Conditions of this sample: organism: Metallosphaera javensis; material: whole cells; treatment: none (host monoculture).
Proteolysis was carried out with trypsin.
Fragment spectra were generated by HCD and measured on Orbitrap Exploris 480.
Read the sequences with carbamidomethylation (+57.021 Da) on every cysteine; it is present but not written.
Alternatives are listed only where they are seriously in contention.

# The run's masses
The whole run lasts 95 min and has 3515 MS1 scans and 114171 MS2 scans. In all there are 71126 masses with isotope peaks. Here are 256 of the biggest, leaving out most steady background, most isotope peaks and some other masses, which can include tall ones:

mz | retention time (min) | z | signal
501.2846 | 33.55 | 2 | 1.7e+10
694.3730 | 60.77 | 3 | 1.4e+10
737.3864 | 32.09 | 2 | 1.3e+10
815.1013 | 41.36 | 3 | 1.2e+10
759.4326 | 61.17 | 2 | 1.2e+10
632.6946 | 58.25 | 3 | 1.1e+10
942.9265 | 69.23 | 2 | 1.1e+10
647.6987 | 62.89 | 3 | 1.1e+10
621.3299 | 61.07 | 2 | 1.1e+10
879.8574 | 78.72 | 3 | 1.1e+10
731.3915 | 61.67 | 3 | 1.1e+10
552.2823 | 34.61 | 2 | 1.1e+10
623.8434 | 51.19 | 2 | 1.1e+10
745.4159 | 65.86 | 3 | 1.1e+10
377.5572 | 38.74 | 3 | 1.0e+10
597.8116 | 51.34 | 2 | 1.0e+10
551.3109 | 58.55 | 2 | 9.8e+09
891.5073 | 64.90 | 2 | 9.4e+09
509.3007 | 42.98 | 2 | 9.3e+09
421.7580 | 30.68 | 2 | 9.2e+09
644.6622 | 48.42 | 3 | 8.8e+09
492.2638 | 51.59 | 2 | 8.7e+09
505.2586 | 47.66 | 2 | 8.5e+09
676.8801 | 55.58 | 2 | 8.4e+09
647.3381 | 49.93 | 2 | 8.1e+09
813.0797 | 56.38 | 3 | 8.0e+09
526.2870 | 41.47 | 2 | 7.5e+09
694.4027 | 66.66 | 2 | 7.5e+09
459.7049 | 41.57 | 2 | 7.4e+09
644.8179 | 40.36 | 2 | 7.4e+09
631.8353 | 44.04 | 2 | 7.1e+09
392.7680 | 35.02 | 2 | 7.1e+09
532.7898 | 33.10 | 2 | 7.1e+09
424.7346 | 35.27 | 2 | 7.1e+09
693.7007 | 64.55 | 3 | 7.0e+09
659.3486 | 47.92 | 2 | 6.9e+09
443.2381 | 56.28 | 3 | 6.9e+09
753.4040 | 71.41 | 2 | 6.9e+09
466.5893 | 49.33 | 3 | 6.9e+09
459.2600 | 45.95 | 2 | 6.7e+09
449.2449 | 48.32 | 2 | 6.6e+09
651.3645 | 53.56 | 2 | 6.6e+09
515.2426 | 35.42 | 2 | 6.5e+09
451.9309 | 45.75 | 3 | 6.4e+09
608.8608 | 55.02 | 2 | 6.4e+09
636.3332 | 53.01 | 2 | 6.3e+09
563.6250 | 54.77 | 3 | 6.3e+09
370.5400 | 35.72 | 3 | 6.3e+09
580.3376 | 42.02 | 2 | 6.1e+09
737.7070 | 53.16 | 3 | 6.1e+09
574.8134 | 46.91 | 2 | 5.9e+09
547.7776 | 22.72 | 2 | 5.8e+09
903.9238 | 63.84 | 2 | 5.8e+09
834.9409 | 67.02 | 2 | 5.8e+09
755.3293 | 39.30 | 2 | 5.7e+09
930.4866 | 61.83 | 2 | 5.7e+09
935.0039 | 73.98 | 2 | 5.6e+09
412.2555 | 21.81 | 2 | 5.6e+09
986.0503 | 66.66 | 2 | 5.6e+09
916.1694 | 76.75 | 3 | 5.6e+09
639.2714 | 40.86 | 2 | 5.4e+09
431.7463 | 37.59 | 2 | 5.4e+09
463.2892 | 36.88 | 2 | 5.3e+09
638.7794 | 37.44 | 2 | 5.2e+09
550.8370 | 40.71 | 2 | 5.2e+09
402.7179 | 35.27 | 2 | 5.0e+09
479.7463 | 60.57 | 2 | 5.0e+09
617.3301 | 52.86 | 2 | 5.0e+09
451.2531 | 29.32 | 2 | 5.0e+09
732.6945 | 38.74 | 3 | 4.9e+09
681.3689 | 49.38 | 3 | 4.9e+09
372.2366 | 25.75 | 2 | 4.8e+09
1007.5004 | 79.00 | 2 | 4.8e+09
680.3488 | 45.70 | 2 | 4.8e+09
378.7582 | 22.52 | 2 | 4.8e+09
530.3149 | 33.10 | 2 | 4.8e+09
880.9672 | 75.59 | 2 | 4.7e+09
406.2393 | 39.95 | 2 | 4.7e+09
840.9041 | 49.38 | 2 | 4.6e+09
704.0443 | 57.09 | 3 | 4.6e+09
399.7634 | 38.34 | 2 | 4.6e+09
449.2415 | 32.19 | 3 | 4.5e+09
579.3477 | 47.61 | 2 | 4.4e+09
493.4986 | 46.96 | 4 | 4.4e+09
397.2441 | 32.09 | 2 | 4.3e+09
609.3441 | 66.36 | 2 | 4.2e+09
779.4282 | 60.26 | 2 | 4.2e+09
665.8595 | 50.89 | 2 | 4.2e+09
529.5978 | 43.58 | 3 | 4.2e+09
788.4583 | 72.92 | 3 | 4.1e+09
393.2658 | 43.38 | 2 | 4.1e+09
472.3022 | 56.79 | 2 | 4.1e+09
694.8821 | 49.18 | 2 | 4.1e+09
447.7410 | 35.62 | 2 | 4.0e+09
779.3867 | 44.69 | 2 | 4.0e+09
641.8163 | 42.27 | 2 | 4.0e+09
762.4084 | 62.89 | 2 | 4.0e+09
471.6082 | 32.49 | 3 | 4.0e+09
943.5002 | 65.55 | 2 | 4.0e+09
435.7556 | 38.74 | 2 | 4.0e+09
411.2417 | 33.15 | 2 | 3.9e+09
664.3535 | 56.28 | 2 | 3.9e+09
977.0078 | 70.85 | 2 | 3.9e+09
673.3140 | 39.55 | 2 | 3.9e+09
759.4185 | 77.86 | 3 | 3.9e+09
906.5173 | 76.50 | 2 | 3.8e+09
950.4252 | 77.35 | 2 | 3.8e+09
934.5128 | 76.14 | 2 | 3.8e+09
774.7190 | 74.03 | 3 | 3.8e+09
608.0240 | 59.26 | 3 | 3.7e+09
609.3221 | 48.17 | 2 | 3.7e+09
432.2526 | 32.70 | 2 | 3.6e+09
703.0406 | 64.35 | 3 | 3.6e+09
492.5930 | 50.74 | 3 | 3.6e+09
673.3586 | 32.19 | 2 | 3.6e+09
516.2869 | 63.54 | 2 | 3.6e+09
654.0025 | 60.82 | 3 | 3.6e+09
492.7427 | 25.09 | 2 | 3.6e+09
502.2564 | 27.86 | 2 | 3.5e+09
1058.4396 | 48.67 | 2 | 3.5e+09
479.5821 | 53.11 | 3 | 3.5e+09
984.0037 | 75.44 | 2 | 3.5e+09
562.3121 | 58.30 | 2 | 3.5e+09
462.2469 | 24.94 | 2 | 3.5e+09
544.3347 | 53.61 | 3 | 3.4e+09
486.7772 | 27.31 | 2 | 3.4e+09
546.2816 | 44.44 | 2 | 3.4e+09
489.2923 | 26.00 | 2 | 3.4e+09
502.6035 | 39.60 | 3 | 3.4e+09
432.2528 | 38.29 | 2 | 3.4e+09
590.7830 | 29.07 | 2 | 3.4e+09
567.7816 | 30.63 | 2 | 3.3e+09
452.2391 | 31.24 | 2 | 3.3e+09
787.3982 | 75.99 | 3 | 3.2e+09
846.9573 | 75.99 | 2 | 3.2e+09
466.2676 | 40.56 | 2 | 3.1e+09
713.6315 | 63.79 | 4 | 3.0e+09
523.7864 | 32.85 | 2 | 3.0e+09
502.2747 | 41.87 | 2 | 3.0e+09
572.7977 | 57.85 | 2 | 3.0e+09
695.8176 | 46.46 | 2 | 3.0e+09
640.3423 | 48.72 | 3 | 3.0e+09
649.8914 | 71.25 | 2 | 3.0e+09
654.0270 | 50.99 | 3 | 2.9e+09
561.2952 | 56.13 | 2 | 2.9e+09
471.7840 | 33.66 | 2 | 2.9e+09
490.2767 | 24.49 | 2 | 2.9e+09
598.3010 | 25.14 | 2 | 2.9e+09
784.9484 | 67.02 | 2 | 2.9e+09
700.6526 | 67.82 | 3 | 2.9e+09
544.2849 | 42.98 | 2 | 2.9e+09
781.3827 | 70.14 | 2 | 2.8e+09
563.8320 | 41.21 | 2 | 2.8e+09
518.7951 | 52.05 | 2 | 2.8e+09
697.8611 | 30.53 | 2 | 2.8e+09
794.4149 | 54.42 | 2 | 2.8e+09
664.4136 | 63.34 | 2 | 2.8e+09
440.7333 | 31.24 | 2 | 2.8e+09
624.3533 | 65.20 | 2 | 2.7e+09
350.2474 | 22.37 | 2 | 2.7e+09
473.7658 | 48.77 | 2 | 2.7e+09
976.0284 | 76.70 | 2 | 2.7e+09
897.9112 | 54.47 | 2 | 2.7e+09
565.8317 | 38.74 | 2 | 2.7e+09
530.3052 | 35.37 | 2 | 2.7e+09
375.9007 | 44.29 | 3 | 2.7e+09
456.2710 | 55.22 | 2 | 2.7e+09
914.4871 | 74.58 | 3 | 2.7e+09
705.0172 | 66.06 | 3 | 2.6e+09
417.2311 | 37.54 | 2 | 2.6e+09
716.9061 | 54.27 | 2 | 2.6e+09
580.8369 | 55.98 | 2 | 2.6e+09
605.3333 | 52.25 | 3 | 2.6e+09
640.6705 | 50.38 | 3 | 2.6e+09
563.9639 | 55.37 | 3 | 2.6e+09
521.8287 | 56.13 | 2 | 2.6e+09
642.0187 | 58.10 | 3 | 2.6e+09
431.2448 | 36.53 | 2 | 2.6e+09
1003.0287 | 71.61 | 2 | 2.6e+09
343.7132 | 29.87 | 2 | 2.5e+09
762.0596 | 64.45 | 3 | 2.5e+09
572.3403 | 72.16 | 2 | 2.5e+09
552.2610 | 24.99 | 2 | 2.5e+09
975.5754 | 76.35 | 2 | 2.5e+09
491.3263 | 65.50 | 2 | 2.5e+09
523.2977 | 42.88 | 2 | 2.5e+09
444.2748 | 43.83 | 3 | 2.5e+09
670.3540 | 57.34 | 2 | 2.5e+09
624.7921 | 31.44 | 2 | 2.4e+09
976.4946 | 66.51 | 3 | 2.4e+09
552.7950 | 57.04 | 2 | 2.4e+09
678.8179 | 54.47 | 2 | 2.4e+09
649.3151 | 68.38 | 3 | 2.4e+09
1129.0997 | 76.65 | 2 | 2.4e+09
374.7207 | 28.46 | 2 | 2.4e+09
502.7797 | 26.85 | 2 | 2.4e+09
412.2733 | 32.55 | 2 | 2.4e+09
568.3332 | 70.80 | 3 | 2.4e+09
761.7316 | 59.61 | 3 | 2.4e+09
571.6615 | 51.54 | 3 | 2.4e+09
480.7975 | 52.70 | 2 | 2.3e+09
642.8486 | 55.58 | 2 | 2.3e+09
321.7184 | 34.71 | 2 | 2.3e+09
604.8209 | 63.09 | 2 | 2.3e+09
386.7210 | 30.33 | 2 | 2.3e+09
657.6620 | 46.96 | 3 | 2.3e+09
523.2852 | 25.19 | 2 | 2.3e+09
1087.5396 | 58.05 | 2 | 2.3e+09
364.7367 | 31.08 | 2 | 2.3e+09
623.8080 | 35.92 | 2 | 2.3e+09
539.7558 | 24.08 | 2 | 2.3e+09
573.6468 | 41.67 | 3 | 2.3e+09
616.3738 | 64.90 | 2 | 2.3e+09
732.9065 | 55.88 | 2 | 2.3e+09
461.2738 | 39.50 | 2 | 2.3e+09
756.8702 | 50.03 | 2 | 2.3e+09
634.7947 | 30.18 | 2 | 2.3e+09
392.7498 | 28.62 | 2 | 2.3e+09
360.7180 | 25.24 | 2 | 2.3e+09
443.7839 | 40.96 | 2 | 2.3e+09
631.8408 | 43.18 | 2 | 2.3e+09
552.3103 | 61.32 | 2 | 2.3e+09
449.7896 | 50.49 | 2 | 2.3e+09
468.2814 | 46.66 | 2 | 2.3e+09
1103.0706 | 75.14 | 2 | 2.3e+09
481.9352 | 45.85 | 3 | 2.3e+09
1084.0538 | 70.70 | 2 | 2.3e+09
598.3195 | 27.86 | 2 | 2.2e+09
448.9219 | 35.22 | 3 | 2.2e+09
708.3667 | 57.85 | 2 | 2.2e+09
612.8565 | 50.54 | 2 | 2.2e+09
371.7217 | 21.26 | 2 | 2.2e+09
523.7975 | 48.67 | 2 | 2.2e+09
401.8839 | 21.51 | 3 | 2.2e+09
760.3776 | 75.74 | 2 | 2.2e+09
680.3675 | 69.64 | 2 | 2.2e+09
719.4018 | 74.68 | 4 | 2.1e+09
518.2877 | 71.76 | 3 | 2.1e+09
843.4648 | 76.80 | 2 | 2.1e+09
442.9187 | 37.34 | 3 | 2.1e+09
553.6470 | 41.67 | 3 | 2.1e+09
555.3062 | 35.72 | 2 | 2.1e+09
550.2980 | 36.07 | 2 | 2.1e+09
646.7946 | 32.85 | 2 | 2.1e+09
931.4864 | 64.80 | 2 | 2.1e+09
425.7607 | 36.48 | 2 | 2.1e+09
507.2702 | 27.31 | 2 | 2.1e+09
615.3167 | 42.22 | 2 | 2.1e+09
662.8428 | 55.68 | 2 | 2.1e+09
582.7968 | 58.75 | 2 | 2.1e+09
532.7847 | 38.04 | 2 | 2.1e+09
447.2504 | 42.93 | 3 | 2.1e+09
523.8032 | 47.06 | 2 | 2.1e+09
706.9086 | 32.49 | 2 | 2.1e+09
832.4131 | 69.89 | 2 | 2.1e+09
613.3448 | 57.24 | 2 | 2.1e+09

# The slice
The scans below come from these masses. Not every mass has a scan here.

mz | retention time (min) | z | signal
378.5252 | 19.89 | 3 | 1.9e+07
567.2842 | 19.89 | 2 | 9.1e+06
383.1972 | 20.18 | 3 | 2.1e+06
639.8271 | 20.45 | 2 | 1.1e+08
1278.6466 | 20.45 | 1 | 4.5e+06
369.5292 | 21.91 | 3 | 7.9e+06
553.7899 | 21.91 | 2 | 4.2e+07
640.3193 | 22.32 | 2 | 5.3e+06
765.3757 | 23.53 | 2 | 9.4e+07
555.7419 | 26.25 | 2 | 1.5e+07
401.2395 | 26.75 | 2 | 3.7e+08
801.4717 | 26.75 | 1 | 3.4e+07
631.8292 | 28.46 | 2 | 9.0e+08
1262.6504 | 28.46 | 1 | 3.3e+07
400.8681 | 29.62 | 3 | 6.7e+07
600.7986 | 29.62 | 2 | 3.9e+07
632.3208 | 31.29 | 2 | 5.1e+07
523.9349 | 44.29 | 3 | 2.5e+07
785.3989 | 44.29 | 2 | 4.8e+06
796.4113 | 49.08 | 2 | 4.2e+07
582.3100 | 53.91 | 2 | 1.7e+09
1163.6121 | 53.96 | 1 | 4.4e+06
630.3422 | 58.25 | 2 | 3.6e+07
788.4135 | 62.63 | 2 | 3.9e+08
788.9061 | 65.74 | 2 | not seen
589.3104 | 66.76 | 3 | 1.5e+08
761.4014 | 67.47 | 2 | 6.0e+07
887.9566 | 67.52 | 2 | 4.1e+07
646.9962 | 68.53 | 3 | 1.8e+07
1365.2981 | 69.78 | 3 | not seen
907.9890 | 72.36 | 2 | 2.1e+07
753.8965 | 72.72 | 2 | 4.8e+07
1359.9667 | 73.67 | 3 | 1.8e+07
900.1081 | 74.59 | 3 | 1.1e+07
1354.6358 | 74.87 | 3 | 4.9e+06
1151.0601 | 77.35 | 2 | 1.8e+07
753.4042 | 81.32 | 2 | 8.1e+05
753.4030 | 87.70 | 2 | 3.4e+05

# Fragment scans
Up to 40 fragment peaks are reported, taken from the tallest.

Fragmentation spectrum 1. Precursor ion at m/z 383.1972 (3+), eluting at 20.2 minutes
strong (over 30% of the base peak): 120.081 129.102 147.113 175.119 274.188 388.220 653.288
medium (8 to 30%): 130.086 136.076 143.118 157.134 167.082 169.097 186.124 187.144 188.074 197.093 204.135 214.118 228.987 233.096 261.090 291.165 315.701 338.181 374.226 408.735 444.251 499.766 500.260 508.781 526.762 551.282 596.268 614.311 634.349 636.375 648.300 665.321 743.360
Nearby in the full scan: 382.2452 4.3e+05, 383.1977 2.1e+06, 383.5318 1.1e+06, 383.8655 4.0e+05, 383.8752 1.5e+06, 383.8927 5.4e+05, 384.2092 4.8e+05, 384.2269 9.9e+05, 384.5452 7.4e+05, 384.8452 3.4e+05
Assigned peaks:
175.12 y1
274.19 y2
315.70 y5 2+
408.74 y7 2+
444.25 y8 2+
261.09 b2
499.77 y9-H2O 2+
500.26 y9-NH3 2+
233.10 a2
Hits:
* MEAGEVK(me)DVR [55%]
* MEAGEVKD(me)VR [35%]
Positional isomers that this scan does not fully resolve.

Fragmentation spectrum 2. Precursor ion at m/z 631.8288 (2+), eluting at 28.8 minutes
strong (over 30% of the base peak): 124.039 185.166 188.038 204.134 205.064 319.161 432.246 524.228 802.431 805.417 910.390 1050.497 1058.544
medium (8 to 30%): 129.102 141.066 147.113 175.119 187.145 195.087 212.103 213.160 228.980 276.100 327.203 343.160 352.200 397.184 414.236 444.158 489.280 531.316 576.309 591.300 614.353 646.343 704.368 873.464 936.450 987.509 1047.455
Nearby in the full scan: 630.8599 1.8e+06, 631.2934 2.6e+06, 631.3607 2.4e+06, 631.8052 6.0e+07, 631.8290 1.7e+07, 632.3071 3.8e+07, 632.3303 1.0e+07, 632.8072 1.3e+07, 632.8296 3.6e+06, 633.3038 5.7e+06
Assigned peaks:
175.12 y1
489.28 y5
576.31 y6
704.37 y7
805.42 y8
936.45 y9
1050.50 y10
213.16 b2
327.20 b3
185.17 a2
Hits:
* VLNMTQSGSVAR [99%]

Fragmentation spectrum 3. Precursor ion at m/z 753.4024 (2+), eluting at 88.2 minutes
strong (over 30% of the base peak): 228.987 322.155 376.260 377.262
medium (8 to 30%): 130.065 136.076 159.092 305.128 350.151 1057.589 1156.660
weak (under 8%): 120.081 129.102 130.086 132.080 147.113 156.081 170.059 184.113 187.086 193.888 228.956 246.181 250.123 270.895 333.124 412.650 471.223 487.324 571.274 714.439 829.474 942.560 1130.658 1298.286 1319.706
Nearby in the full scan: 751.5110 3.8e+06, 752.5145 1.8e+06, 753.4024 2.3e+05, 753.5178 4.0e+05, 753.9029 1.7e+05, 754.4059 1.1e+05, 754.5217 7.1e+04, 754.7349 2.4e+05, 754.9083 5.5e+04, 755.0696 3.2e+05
Assigned peaks:
147.11 y1
246.18 y2
487.32 y4
829.47 y7
942.56 y8
1057.59 y9
1156.66 y10
1319.71 y11
350.15 b2
129.10 y1-H2O
130.09 y1-NH3
322.16 a2
471.22 int. DNIQ
136.08 imm Y
159.09 imm W
Hits:
* WYVDLDNIQIVK [99%]

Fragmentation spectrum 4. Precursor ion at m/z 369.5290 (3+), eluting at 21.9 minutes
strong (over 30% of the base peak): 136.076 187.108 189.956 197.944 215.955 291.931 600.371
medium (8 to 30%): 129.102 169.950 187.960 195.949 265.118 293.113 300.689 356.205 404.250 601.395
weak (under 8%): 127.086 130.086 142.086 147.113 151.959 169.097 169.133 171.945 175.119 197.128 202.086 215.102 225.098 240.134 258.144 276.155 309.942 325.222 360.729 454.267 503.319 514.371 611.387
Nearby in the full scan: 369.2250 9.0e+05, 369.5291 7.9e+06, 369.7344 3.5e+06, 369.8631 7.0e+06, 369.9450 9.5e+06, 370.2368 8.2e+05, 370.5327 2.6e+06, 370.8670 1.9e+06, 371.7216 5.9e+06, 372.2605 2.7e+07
Assigned peaks:
147.11 y1
276.16 y2
404.25 y3
503.32 y4
600.37 y5
300.69 y5 2+
215.10 b2
129.10 y1-H2O
130.09 y1-NH3
258.14 y2-H2O
356.21 y6-H2O 2+
187.11 a2
325.22 int. PVK
454.27 int. EPVK
136.08 imm Y
Hits:
* DVYEPVKEK [99%]

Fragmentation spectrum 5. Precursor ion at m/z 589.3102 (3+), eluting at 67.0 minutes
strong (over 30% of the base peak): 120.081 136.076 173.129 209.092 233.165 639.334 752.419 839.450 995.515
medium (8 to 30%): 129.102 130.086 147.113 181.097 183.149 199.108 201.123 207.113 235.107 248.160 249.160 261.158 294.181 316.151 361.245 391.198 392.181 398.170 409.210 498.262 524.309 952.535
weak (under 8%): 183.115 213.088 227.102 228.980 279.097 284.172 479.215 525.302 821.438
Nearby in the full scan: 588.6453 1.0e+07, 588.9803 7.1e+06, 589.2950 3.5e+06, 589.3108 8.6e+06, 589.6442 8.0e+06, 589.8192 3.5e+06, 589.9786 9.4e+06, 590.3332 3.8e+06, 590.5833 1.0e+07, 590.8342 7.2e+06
Assigned peaks:
147.11 y1
284.17 y2
995.52 y9
498.26 y9 2+
261.16 b2
129.10 y1-H2O
130.09 y1-NH3
233.17 a2
316.15 int. IDS
398.17 int. YAY
120.08 imm F
136.08 imm Y
Hits:
* FIYAYIPDIDSLAHK [90%]

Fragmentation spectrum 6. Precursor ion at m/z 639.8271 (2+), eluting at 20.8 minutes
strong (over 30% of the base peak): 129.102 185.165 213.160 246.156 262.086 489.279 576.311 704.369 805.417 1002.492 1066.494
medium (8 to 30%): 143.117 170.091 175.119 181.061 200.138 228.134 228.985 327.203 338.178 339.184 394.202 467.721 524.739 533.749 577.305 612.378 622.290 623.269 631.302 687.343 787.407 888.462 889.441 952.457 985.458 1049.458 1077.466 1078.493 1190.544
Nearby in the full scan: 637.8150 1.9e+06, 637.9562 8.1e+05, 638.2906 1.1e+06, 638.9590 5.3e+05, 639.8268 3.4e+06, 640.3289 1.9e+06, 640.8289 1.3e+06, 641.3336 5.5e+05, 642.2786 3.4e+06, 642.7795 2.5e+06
Compared with scan 2, this peptide measures about 16.00 Da heavier. The peaks in common include scan 2's b2, b3, y1, y5, y6, y7 and y8. Shifted by that mass: scan 2's y9 to 952.46, y10 to 1066.49.
Assigned peaks:
175.12 y1
246.16 y2
489.28 y5
576.31 y6
704.37 y7
805.42 y8
952.46 y9
1066.49 y10
533.75 y10 2+
213.16 b2
327.20 b3
687.34 y7-NH3
787.41 y8-H2O
394.20 y8-H2O 2+
467.72 y9-H2O 2+
1002.49 y10-CH4SO
185.17 a2
200.14 int. LN-CO
228.13 int. LN
262.09 int. NM(ox)
Hits:
* VLNM(ox)TQSGSVAR [99%]

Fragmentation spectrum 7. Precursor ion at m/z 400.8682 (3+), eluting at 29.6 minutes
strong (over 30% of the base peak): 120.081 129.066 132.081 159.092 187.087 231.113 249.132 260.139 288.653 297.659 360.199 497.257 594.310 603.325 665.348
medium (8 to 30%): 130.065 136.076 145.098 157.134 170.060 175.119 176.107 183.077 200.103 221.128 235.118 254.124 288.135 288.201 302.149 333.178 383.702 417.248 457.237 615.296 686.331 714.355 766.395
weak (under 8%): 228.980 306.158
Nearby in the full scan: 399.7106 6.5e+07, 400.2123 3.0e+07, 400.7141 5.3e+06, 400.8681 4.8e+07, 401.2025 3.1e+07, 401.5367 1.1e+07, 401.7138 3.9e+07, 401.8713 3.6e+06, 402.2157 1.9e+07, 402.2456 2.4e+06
Assigned peaks:
175.12 y1
360.20 y4
497.26 y5
249.13 y5 2+
594.31 y6
297.66 y6 2+
665.35 y7
333.18 y7 2+
766.40 y8
383.70 y8 2+
457.24 y9 2+
288.14 b2
686.33 b6-H2O
260.14 a2
129.07 int. GA
235.12 int. PH
306.16 int. APH
120.08 imm F
159.09 imm W
Hits:
* TWFTAPHGAGR [99%]

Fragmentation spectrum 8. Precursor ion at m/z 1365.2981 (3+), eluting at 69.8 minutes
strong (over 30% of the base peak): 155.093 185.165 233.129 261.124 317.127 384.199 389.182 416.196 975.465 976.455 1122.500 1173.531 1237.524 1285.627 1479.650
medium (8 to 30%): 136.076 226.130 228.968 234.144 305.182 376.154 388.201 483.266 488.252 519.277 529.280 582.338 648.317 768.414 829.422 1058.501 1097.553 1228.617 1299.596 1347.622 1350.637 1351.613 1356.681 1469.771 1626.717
Assigned peaks:
234.14 y2
305.18 y3
519.28 y5
648.32 y6
389.18 y7 2+
975.47 y9
1122.50 y10
1237.52 y11
1479.65 y13
1626.72 y14
317.13 b3
416.20 b4
529.28 b5
829.42 b8
1356.68 b13
1469.77 b14
1058.50 y10-CH4SO
1173.53 y11-CH4SO
1299.60 b23-NH3 2+
388.20 a4
261.12 int. IM(ox)
376.15 int. IM(ox)D
488.25 int. VQIM(ox)
136.08 imm Y
Hits:
* MGQVISNVGDKVQIM(ox)DLETYETFEIDM(ox)PTEEDVASK [90%]

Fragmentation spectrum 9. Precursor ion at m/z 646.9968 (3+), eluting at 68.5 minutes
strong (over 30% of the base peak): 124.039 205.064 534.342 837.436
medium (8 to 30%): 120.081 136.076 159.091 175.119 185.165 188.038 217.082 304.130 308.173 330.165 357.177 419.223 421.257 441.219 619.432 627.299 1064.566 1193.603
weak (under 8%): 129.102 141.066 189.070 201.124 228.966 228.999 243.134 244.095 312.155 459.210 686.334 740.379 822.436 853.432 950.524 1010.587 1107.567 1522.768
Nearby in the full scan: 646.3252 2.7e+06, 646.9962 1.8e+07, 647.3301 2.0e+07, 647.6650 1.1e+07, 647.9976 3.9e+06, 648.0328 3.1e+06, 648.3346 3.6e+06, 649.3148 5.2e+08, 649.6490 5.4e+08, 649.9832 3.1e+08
Assigned peaks:
837.44 y6
419.22 y6 2+
950.52 y7
1064.57 y8
1193.60 y9
243.13 b2
129.10 y1-H2O
136.08 imm Y
159.09 imm W
Hits:
* EILEEMENLYDILWK isolated at M+1 [60%]

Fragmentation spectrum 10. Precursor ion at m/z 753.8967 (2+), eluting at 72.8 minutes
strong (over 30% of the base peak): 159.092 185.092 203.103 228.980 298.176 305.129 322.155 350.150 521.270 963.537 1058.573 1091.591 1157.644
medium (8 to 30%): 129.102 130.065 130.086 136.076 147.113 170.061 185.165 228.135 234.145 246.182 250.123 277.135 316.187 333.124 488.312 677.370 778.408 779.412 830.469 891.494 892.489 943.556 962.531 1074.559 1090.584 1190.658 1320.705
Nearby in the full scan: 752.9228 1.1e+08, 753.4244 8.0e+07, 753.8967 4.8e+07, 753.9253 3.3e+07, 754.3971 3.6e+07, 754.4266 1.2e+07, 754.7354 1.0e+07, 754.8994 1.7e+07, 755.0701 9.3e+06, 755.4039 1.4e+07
Against scan 3, this peptide measures about 0.99 Da heavier. Shared peaks include that scan's b2, y1 and y2. Shifted by that mass: scan 3's y4 to 488.31, y7 to 830.47, y8 to 943.56, y9 to 1058.57, y10 to 1157.64.
Assigned peaks:
147.11 y1
246.18 y2
488.31 y4
830.47 y7
943.56 y8
1058.57 y9
1157.64 y10
1320.71 y11
350.15 b2
129.10 y1-H2O
130.09 y1-NH3
521.27 y9-NH3 2+
322.16 a2
228.14 int. NI
136.08 imm Y
159.09 imm W
Hits:
* WYVDLDNIQ(deam)IVK [90%]
* WYVDLDN(deam)IQIVK [10%]
Positional isomers that this scan does not fully resolve.

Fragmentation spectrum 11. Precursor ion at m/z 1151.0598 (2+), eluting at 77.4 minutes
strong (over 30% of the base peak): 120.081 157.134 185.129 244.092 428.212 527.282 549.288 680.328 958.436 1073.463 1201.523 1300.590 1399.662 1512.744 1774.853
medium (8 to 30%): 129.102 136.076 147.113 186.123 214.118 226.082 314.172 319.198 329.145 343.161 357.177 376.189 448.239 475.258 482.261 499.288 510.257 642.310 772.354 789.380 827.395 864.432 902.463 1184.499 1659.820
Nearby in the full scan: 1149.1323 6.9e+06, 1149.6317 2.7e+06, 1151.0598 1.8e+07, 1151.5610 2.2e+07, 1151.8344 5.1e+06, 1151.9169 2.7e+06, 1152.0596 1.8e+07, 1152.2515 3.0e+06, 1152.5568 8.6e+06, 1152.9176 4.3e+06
Assigned peaks:
147.11 y1
319.20 y3
448.24 y4
549.29 y5
680.33 y6
827.40 y7
958.44 y8
1073.46 y9
1201.52 y10
1300.59 y11
1399.66 y12
1512.74 y13
1659.82 y14
1774.85 y15
185.13 b2
314.17 b3
428.21 b4
527.28 b5
642.31 b6
789.38 b7
902.46 b8
129.10 y1-H2O
1184.50 y10-NH3
510.26 b5-NH3
772.35 b7-NH3
157.13 a2
499.29 a5
186.12 int. NV-CO
214.12 int. NV
226.08 int. EN-H2O
244.09 int. EN
329.15 int. NVD
343.16 int. ENV
357.18 int. LEN
376.19 int. DFL
475.26 int. VDFL
120.08 imm F
Hits:
* ALENVDFLVVQDMFMTETAK [99%]

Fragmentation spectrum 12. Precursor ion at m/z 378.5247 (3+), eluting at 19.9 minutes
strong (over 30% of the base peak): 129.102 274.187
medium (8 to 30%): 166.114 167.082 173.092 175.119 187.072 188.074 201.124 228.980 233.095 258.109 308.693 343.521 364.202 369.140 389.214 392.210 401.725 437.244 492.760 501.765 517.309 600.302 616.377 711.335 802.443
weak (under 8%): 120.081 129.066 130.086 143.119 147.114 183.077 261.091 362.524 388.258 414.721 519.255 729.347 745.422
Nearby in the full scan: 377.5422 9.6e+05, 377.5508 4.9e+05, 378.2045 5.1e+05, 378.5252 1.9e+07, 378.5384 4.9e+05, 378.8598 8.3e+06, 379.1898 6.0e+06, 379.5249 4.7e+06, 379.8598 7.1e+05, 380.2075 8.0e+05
Assigned peaks:
175.12 y1
274.19 y2
389.21 y3
517.31 y4
616.38 y5
308.69 y5 2+
745.42 y6
802.44 y7
401.73 y7 2+
437.24 y8 2+
501.77 y9 2+
261.09 b2
492.76 y9-H2O 2+
233.10 a2
129.07 int. AG
187.07 int. GE
258.11 int. EAG
Hits:
* MEAGEVKDVR [99%]

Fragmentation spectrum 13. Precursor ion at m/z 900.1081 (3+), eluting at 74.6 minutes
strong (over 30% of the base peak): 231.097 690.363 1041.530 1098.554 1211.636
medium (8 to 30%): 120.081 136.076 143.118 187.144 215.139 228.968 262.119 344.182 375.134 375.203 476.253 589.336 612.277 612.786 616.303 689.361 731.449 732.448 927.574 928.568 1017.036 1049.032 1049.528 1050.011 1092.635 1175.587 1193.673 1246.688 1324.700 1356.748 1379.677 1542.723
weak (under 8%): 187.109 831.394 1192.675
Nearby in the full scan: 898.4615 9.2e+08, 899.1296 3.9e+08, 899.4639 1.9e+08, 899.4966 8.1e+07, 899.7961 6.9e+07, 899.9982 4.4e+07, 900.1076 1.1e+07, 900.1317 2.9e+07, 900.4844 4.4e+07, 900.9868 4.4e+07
Assigned peaks:
1175.59 y10
1379.68 y12
1542.72 y13
375.13 b3
120.08 imm F
136.08 imm Y
Hits:
* MENVGIVGIGWYGFSTNVHDLSFR [60%]

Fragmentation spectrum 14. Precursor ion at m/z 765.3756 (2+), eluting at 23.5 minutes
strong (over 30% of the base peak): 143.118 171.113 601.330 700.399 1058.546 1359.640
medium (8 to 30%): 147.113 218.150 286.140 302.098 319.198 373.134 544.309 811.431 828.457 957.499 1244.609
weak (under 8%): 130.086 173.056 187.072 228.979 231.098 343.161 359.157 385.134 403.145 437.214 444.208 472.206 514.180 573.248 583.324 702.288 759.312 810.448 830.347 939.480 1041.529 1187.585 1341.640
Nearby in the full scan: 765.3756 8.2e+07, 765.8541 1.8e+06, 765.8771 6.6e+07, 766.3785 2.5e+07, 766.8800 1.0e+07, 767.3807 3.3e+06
Assigned peaks:
147.11 y1
218.15 y2
319.20 y3
544.31 y5
601.33 y6
700.40 y7
828.46 y8
957.50 y9
1058.55 y10
1187.59 y11
1244.61 y12
1359.64 y13
171.11 b2
286.14 b3
343.16 b4
472.21 b5
573.25 b6
702.29 b7
830.35 b8
130.09 y1-NH3
583.32 y6-H2O
810.45 y8-H2O
811.43 y8-NH3
1041.53 y10-NH3
143.12 a2
444.21 a5
173.06 int. DG
187.07 int. GE
231.10 int. ET
302.10 int. DGE
359.16 int. TEQ
403.15 int. DGET
Hits:
* AVDGETEQVGPQTAK [99%]

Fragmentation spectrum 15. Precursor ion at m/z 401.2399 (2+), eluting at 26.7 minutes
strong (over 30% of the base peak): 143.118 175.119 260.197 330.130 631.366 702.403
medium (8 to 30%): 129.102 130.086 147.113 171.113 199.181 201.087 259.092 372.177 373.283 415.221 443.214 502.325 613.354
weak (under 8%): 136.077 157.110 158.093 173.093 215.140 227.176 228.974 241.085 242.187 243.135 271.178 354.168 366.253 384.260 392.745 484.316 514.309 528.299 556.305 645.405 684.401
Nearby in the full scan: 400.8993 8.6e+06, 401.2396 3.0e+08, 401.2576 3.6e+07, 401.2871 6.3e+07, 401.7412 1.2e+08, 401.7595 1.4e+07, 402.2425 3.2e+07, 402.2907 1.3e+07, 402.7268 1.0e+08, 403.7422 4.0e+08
Assigned peaks:
147.11 y1
260.20 y2
373.28 y3
502.33 y4
631.37 y5
702.40 y6
171.11 b2
129.10 y1-H2O
130.09 y1-NH3
242.19 y2-H2O
484.32 y4-H2O
613.35 y5-H2O
143.12 a2
173.09 int. AE-CO
199.18 int. II-CO
201.09 int. AE
215.14 int. EI-CO
227.18 int. II
243.14 int. EI
259.09 int. EE
330.13 int. AEE
354.17 int. EEI-H2O
372.18 int. EEI
443.21 int. AEEI
Hits:
* VAEEIIK [99%]

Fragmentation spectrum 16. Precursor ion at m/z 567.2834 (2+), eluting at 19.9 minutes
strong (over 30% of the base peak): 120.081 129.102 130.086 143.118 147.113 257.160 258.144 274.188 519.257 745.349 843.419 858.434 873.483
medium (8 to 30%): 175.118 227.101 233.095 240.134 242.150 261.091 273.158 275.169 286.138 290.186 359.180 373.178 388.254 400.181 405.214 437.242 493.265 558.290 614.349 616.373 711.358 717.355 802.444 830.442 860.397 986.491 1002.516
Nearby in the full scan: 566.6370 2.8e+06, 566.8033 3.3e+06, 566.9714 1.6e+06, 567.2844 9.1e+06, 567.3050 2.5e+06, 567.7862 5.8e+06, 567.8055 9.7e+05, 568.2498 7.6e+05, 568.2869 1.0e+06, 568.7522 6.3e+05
The same neutral mass as scan 12, in a different charge state and at about the same time. The peaks in common include scan 12's b2, y1, y2, y5, y7 and y8 2+.
Assigned peaks:
175.12 y1
274.19 y2
616.37 y5
802.44 y7
873.48 y8
437.24 y8 2+
1002.52 y9
261.09 b2
745.35 b7
373.18 b7 2+
860.40 b8
257.16 y2-NH3
233.10 a2
717.36 a7
558.29 parent-H2O 2+
286.14 int. GEV
Hits:
* MEAGEVKDVR [99%]

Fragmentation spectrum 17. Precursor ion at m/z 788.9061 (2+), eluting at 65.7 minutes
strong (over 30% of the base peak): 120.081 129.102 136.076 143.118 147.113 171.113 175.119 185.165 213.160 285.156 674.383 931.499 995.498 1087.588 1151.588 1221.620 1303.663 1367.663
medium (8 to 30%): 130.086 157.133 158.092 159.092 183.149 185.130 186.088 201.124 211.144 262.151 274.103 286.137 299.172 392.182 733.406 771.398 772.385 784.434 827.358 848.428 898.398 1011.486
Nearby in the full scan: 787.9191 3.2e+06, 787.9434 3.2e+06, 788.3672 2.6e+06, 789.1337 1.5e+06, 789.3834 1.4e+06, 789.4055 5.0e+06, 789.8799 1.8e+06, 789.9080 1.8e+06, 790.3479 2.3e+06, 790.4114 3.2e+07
Assigned peaks:
147.11 y1
827.36 y7
898.40 y8
1011.49 y9
1221.62 y11
171.11 b2
285.16 b3
129.10 y1-H2O
130.09 y1-NH3
143.12 a2
120.08 imm F
Hits:
* AVNAPLLAN(deam)MTEFGK [90%]

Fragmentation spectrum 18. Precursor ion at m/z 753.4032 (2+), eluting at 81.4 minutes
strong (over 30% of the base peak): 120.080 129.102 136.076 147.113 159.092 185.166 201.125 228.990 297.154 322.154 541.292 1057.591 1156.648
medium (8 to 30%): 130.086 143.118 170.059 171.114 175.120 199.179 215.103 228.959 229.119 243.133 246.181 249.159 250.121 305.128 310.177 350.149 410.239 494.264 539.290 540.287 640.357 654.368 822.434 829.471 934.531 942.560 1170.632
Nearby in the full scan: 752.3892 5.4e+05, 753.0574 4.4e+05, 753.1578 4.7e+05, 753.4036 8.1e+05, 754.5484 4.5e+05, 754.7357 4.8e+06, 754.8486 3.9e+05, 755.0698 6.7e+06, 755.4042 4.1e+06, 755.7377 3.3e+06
The same precursor as scan 3, but 7 min earlier. The peaks in common include that scan's b2, y1, y2, y7, y8, y9 and y10.
Assigned peaks:
147.11 y1
246.18 y2
829.47 y7
942.56 y8
1057.59 y9
1156.65 y10
350.15 b2
129.10 y1-H2O
130.09 y1-NH3
322.15 a2
136.08 imm Y
159.09 imm W
Hits:
* WYVDLDNIQIVK [99%]

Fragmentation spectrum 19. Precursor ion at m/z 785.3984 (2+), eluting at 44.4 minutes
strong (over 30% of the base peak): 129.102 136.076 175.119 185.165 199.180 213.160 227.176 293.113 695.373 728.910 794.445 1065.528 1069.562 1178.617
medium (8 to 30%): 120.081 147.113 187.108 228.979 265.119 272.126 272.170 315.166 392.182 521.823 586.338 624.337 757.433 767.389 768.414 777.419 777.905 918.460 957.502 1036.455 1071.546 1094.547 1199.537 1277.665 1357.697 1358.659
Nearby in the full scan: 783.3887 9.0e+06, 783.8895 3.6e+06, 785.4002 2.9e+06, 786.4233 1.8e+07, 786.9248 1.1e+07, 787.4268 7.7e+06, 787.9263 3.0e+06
Assigned peaks:
175.12 y1
918.46 y9
1065.53 y10
1178.62 y11
293.11 b2
392.18 b3
265.12 a2
315.17 int. GSIG
120.08 imm F
136.08 imm Y
Hits:
* YEVLFDDAGSIGKR [90%]

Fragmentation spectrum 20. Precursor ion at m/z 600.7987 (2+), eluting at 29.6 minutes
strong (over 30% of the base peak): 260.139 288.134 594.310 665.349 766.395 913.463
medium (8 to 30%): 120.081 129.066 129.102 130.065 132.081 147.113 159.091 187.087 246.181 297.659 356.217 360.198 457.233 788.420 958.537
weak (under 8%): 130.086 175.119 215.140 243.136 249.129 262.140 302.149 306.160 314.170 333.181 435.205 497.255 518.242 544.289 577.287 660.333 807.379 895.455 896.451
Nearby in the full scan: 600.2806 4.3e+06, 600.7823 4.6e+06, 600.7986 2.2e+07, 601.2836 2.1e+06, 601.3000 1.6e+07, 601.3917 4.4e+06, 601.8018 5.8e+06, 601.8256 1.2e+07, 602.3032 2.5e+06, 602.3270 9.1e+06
Same neutral mass as scan 7, in a different charge state and at about the same time. Recurring here: scan 7's y5, y5 2+, y6, y6 2+, y7, y7 2+, y8 and y9 2+.
Assigned peaks:
175.12 y1
360.20 y4
497.26 y5
249.13 y5 2+
594.31 y6
297.66 y6 2+
665.35 y7
333.18 y7 2+
766.40 y8
913.46 y9
457.23 y9 2+
288.13 b2
435.21 b3
577.29 y6-NH3
895.46 y9-H2O
896.45 y9-NH3
518.24 b4-H2O
260.14 a2
129.07 int. GA
120.08 imm F
159.09 imm W
Hits:
* TWFTAPHGAGR [99%]

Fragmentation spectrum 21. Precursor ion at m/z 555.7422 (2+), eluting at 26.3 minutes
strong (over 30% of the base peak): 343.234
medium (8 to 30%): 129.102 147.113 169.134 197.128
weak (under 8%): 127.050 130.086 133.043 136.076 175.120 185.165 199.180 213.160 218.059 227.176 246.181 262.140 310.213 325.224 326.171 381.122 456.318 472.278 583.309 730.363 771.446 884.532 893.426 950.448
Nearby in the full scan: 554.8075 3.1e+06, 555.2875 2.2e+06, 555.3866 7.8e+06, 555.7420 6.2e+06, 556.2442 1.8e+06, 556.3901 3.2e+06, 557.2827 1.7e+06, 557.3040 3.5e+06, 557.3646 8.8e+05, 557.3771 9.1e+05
Assigned peaks:
147.11 y1
262.14 y2
472.28 y4
730.36 y6
893.43 y7
950.45 y8
218.06 b2
381.12 b3
129.10 y1-H2O
130.09 y1-NH3
583.31 y5-H2O
133.04 a1
326.17 int. PLD
136.08 imm Y
Hits:
* CGYEEPLDK [99%]

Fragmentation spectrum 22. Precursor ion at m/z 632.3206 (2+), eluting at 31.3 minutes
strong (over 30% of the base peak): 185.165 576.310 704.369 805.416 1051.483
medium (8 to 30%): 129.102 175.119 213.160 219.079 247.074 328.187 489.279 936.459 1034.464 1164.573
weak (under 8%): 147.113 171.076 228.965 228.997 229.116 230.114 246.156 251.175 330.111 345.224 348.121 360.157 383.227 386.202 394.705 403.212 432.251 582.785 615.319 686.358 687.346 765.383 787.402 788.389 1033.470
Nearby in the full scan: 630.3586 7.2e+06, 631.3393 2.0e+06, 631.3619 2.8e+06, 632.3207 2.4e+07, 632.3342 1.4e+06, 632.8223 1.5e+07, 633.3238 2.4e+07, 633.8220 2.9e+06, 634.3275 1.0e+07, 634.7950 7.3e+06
Against scan 2, this peptide measures about 0.98 Da heavier. Shared peaks include scan 2's b2, y1, y5, y6, y7, y8 and y9. Shifted by that mass: scan 2's b3 to 328.19, y10 to 1051.48.
Assigned peaks:
175.12 y1
246.16 y2
345.22 y3
489.28 y5
576.31 y6
704.37 y7
805.42 y8
403.21 y8 2+
936.46 y9
1051.48 y10
1164.57 y11
582.79 y11 2+
213.16 b2
328.19 b3
686.36 y7-H2O
687.35 y7-NH3
787.40 y8-H2O
788.39 y8-NH3
1033.47 y10-H2O
1034.46 y10-NH3
185.17 a2
219.08 int. N(deam)M-CO
229.12 int. LN(deam)
230.11 int. TQ
247.07 int. N(deam)M
330.11 int. N(deam)MT-H2O
348.12 int. N(deam)MT
360.16 int. LN(deam)M
Hits:
* VLN(deam)MTQSGSVAR [99%]

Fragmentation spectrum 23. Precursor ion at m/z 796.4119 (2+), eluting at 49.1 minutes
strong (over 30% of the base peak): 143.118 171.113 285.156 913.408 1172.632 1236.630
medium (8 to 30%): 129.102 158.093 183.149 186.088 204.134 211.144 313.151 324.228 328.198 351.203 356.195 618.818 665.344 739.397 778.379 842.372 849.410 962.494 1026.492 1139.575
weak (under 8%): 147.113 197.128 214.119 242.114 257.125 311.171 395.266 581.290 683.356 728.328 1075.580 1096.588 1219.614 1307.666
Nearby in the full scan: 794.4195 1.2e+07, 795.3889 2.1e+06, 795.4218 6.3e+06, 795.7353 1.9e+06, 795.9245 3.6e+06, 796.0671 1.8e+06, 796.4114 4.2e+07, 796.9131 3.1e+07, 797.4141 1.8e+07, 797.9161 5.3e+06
Compared with scan 17, this peptide measures about 15.01 Da heavier. The peaks in common include that scan's b2, b3 and y1. Shifted by that mass: scan 17's y7 to 842.37, y8 to 913.41, y9 to 1026.49, y11 to 1236.63.
Assigned peaks:
147.11 y1
204.13 y2
351.20 y3
581.29 y5
728.33 y6
842.37 y7
913.41 y8
1026.49 y9
1139.58 y10
1236.63 y11
618.82 y11 2+
1307.67 y12
171.11 b2
285.16 b3
356.20 b4
129.10 y1-H2O
849.41 y8-CH4SO
962.49 y9-CH4SO
1075.58 y10-CH4SO
1172.63 y11-CH4SO
143.12 a2
328.20 a4
158.09 int. NA-CO
183.15 int. PL-CO
186.09 int. NA
211.14 int. PL
214.12 int. VN
324.23 int. PLL
395.27 int. APLL
Hits:
* AVNAPLLANM(ox)TEFGK [99%]

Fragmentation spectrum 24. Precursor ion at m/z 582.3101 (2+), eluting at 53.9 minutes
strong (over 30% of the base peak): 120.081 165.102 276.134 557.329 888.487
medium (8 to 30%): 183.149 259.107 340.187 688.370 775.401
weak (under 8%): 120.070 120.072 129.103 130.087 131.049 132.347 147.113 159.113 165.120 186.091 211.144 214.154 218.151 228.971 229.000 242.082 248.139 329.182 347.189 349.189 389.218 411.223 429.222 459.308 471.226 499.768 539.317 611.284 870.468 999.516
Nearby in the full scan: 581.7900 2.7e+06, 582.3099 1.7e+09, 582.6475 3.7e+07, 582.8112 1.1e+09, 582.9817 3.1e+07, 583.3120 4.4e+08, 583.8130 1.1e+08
Assigned peaks:
147.11 y1
218.15 y2
347.19 y3
557.33 y5
688.37 y6
775.40 y7
888.49 y8
276.13 b2
389.22 b3
129.10 y1-H2O
130.09 y1-NH3
329.18 y3-H2O
539.32 y5-H2O
870.47 y8-H2O
499.77 y9-H2O 2+
259.11 b2-NH3
248.14 a2
183.15 int. PI-CO
211.14 int. PI
340.19 int. PIE
411.22 int. PIEA
471.23 int. MPIE
120.08 imm F
Hits:
* FQLSMPIEAK [99%]

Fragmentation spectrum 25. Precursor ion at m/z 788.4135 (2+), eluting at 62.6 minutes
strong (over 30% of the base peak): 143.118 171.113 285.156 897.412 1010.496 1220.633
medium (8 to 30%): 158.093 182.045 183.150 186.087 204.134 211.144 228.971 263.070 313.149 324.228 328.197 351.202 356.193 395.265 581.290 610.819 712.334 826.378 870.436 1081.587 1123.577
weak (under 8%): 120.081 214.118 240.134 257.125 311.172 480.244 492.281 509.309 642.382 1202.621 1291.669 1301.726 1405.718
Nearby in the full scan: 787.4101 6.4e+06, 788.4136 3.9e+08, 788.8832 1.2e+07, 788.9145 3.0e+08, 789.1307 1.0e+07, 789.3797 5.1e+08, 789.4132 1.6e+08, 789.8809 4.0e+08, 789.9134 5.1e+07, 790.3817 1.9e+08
Relative to scan 17, this peptide measures about 0.99 Da lighter. Recurring here: that scan's b2 and b3. Shifted by that mass: that scan's y7 to 826.38, y8 to 897.41, y9 to 1010.50, y11 to 1220.63.
Assigned peaks:
204.13 y2
351.20 y3
480.24 y4
581.29 y5
712.33 y6
826.38 y7
897.41 y8
1010.50 y9
1123.58 y10
1220.63 y11
610.82 y11 2+
1291.67 y12
1405.72 y13
171.11 b2
285.16 b3
356.19 b4
1202.62 y11-H2O
143.12 a2
328.20 a4
158.09 int. NA-CO
183.15 int. PL-CO
186.09 int. NA
211.14 int. PL
214.12 int. VN
324.23 int. PLL
395.27 int. APLL
509.31 int. PLLAN
120.08 imm F
Hits:
* AVNAPLLANMTEFGK [99%]

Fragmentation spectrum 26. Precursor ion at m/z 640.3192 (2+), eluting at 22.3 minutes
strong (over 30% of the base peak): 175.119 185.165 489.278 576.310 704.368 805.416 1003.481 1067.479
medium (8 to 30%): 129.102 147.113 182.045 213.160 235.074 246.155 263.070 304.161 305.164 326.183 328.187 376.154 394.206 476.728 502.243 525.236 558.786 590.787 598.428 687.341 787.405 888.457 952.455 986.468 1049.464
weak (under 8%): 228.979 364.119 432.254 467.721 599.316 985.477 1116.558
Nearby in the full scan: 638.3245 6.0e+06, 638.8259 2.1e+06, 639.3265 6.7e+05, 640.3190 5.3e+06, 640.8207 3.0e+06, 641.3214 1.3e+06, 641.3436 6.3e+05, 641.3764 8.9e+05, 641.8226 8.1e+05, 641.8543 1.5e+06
Relative to scan 6, the neutral mass is about 0.98 Da heavier. Shared peaks include that scan's b2, y1, y2, y5, y6, y7, y8 and y9. Shifted by that mass: scan 6's b3 to 328.19, y10 to 1067.48.
Assigned peaks:
175.12 y1
246.16 y2
432.25 y4
489.28 y5
576.31 y6
704.37 y7
805.42 y8
952.46 y9
476.73 y9 2+
1067.48 y10
590.79 y11 2+
213.16 b2
328.19 b3
687.34 y7-NH3
787.41 y8-H2O
394.21 y8-H2O 2+
888.46 y9-CH4SO
467.72 y9-H2O 2+
1003.48 y10-CH4SO
1049.46 y10-H2O
525.24 y10-H2O 2+
1116.56 y11-CH4SO
558.79 y11-CH4SO 2+
185.17 a2
235.07 int. N(deam)M(ox)-CO
263.07 int. N(deam)M(ox)
364.12 int. N(deam)M(ox)T
376.15 int. LN(deam)M(ox)
Hits:
* VLN(deam)M(ox)TQSGSVAR [99%]

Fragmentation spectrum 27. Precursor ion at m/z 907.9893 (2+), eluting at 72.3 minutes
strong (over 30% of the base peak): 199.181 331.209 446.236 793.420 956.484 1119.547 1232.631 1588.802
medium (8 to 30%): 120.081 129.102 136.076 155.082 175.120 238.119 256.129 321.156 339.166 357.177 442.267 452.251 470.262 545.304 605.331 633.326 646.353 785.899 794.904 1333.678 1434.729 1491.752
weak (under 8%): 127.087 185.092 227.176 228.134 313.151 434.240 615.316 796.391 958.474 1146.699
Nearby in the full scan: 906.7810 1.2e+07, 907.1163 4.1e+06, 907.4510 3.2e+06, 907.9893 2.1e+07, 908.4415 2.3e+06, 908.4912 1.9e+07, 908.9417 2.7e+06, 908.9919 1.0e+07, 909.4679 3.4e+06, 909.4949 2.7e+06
Assigned peaks:
175.12 y1
331.21 y3
446.24 y4
545.30 y5
646.35 y6
793.42 y7
956.48 y8
1119.55 y9
1232.63 y10
1333.68 y11
1434.73 y12
1491.75 y13
1588.80 y14
794.90 y14 2+
227.18 b2
785.90 y14-H2O 2+
199.18 a2
127.09 int. PG-CO
155.08 int. PG
238.12 int. PGT-H2O
256.13 int. PGT
357.18 int. PGTT
470.26 int. PGTTL
633.33 int. PGTTLY
120.08 imm F
136.08 imm Y
Hits:
* LLPGTTLYYFTVN(deam)GVR [99%]

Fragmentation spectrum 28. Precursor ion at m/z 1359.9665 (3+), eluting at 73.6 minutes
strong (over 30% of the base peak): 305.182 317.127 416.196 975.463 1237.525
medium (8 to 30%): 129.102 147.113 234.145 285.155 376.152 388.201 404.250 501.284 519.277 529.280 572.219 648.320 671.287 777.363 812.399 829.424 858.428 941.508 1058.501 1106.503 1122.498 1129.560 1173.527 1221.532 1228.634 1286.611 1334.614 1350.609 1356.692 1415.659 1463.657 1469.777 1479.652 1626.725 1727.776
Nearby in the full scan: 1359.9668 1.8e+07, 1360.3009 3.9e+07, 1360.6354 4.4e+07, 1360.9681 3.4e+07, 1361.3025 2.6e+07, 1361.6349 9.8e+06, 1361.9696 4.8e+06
Compared with scan 8, the neutral mass is about 15.99 Da lighter. The peaks in common include scan 8's y3, y5, y6, y9, y10, y11, y13 and y14.
Assigned peaks:
147.11 y1
234.15 y2
305.18 y3
404.25 y4
519.28 y5
648.32 y6
777.36 y7
975.46 y9
1122.50 y10
1237.53 y11
1350.61 y12
1479.65 y13
1626.73 y14
1727.78 y15
317.13 b3
416.20 b4
529.28 b5
829.42 b8
1129.56 b11
1228.63 b12
1356.69 b13
1469.78 b14
858.43 b16 2+
129.10 y1-H2O
1058.50 y10-CH4SO
1173.53 y11-CH4SO
1286.61 y12-CH4SO
1415.66 y13-CH4SO
812.40 b8-NH3
388.20 a4
501.28 a5
285.16 int. GQV
376.15 int. IDM(ox)
572.22 int. PTEED
671.29 int. PTEEDV
Hits:
* MGQVISNVGDKVQIMDLETYETFEIDM(ox)PTEEDVASK [98%]

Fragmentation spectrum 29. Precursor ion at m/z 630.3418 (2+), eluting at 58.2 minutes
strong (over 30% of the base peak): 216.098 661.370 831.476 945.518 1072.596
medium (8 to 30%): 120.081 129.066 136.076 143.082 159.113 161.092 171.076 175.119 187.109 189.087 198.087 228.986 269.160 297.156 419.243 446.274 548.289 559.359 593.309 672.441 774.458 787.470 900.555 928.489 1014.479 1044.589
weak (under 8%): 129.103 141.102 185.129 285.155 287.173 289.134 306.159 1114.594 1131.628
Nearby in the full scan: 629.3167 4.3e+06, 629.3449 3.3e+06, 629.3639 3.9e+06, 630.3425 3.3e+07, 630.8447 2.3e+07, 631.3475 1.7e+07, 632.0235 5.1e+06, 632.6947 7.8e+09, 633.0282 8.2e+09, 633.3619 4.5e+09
Assigned peaks:
175.12 y1
306.16 y2
419.24 y3
548.29 y4
661.37 y5
774.46 y6
831.48 y7
945.52 y8
1044.59 y9
1131.63 y10
129.07 b2
216.10 b3
289.13 y2-NH3
928.49 y8-NH3
1114.59 y10-NH3
198.09 b3-H2O
297.16 b4-H2O
159.11 int. SV-CO
187.11 int. SV
285.16 int. NGL
Hits:
* GASVNGLIEIMR [99%]

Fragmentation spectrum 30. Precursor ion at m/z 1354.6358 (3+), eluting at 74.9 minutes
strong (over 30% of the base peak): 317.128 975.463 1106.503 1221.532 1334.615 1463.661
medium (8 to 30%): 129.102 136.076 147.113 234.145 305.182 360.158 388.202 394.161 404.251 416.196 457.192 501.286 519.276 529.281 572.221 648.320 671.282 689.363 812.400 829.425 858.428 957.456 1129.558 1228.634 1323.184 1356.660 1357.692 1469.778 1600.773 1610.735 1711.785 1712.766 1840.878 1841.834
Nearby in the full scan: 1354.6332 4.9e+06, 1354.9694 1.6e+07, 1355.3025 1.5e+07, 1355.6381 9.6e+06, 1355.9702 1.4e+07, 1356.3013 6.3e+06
Against scan 28, the neutral mass is about 15.99 Da lighter. Shared peaks include scan 28's b16 2+, y1, y2, y3, y4, y5, y6 and y9. Shifted by that mass: scan 28's y10 to 1106.50, y11 to 1221.53, y12 to 1334.62, y13 to 1463.66, y14 to 1610.74.
Assigned peaks:
147.11 y1
234.15 y2
305.18 y3
404.25 y4
519.28 y5
648.32 y6
975.46 y9
1106.50 y10
1221.53 y11
1334.62 y12
1463.66 y13
1610.74 y14
1711.79 y15
317.13 b3
416.20 b4
529.28 b5
829.43 b8
1129.56 b11
1228.63 b12
1469.78 b14
858.43 b16 2+
129.10 y1-H2O
957.46 y9-H2O
812.40 b8-NH3
388.20 a4
501.29 a5
360.16 int. IMD
394.16 int. ETY
457.19 int. PTEE
572.22 int. PTEED
136.08 imm Y
Hits:
* MGQVISNVGDKVQIMDLETYETFEIDMPTEEDVASK [99%]

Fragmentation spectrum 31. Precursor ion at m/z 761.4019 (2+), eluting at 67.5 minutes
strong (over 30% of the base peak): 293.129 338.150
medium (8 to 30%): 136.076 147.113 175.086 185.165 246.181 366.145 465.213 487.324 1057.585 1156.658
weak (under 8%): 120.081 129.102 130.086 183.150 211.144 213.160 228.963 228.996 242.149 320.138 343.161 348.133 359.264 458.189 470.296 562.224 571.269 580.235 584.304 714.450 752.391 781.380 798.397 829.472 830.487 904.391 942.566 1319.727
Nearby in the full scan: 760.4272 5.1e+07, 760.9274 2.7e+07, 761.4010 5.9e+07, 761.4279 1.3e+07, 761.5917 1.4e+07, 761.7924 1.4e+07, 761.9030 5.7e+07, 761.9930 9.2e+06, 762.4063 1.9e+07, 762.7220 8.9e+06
Against scan 18, the neutral mass is about 16.00 Da heavier. Shared peaks include that scan's y1, y2, y7, y8, y9 and y10. Shifted by that mass: scan 18's b2 to 366.15.
Assigned peaks:
147.11 y1
246.18 y2
359.26 y3
487.32 y4
714.45 y6
829.47 y7
942.57 y8
1057.59 y9
1156.66 y10
1319.73 y11
366.15 b2
465.21 b3
580.24 b4
129.10 y1-H2O
130.09 y1-NH3
470.30 y4-NH3
348.13 b2-H2O
562.22 b4-H2O
904.39 b7-H2O
175.09 a1
338.15 a2
752.39 parent-H2O 2+
185.17 int. IV-CO
213.16 int. IV
242.15 int. IQ
343.16 int. LDN
458.19 int. DLDN
136.08 imm Y
Hits:
* W(ox)YVDLDNIQIVK [90%]

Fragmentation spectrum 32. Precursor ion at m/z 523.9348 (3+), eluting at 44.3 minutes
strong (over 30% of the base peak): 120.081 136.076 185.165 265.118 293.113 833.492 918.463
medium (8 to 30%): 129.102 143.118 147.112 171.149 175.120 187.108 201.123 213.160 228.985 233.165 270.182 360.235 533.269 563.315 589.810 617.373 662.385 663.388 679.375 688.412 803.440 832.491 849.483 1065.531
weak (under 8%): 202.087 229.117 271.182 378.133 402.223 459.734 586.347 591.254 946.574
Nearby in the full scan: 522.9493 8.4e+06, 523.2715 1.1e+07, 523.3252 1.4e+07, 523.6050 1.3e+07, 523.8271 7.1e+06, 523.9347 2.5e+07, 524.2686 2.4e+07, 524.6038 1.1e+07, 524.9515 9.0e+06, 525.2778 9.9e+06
Same neutral mass as scan 19, at another charge and at about the same time. Recurring here: that scan's b2, y1, y9 and y10.
Assigned peaks:
175.12 y1
360.24 y3
617.37 y6
688.41 y7
803.44 y8
402.22 y8 2+
918.46 y9
459.73 y9 2+
1065.53 y10
533.27 y10 2+
589.81 y11 2+
293.11 b2
265.12 a2
201.12 int. SI
229.12 int. EV
120.08 imm F
136.08 imm Y
Hits:
* YEVLFDDAGSIGKR [99%]
Likely also present: VLGLVTSVTR/2 at m/z 522.82, with b2 213.16, b3 270.18, y5 563.32, y6 662.39, y8 832.49

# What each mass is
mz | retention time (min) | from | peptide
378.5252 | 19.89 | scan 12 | MEAGEVKDVR
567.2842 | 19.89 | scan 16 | MEAGEVKDVR
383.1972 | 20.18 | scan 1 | MEAGEVK(me)DVR (site uncertain)
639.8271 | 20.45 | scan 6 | VLNM(ox)TQSGSVAR
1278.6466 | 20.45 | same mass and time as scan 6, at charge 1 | VLNM(ox)TQSGSVAR
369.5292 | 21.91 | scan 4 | DVYEPVKEK
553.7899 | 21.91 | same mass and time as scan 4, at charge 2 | DVYEPVKEK
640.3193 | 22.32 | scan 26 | VLN(deam)M(ox)TQSGSVAR
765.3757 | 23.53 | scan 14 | AVDGETEQVGPQTAK
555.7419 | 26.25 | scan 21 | CGYEEPLDK
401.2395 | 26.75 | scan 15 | VAEEIIK
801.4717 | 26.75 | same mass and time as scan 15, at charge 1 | VAEEIIK
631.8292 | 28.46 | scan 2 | VLNMTQSGSVAR
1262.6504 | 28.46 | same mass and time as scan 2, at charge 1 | VLNMTQSGSVAR
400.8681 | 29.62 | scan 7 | TWFTAPHGAGR
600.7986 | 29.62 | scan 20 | TWFTAPHGAGR
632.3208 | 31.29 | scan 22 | VLN(deam)MTQSGSVAR
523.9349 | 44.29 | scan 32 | YEVLFDDAGSIGKR
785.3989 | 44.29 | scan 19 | YEVLFDDAGSIGKR
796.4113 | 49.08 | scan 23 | AVNAPLLANM(ox)TEFGK
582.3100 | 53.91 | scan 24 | FQLSMPIEAK
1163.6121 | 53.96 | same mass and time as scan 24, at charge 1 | FQLSMPIEAK
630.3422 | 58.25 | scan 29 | GASVNGLIEIMR
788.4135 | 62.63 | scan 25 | AVNAPLLANMTEFGK
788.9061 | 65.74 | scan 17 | AVNAPLLAN(deam)MTEFGK
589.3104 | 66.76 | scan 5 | FIYAYIPDIDSLAHK
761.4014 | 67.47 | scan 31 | W(ox)YVDLDNIQIVK
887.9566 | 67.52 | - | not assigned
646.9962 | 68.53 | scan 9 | EILEEMENLYDILWK isolated at M+1 (uncertain)
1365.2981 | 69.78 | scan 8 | MGQVISNVGDKVQIM(ox)DLETYETFEIDM(ox)PTEEDVASK
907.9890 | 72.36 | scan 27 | LLPGTTLYYFTVN(deam)GVR
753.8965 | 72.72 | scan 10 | WYVDLDNIQ(deam)IVK (site uncertain)
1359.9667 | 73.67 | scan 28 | MGQVISNVGDKVQIMDLETYETFEIDM(ox)PTEEDVASK
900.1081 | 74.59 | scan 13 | MENVGIVGIGWYGFSTNVHDLSFR (uncertain)
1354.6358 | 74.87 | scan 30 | MGQVISNVGDKVQIMDLETYETFEIDMPTEEDVASK
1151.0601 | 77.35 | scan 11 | ALENVDFLVVQDMFMTETAK
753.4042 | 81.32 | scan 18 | WYVDLDNIQIVK
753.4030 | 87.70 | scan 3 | WYVDLDNIQIVK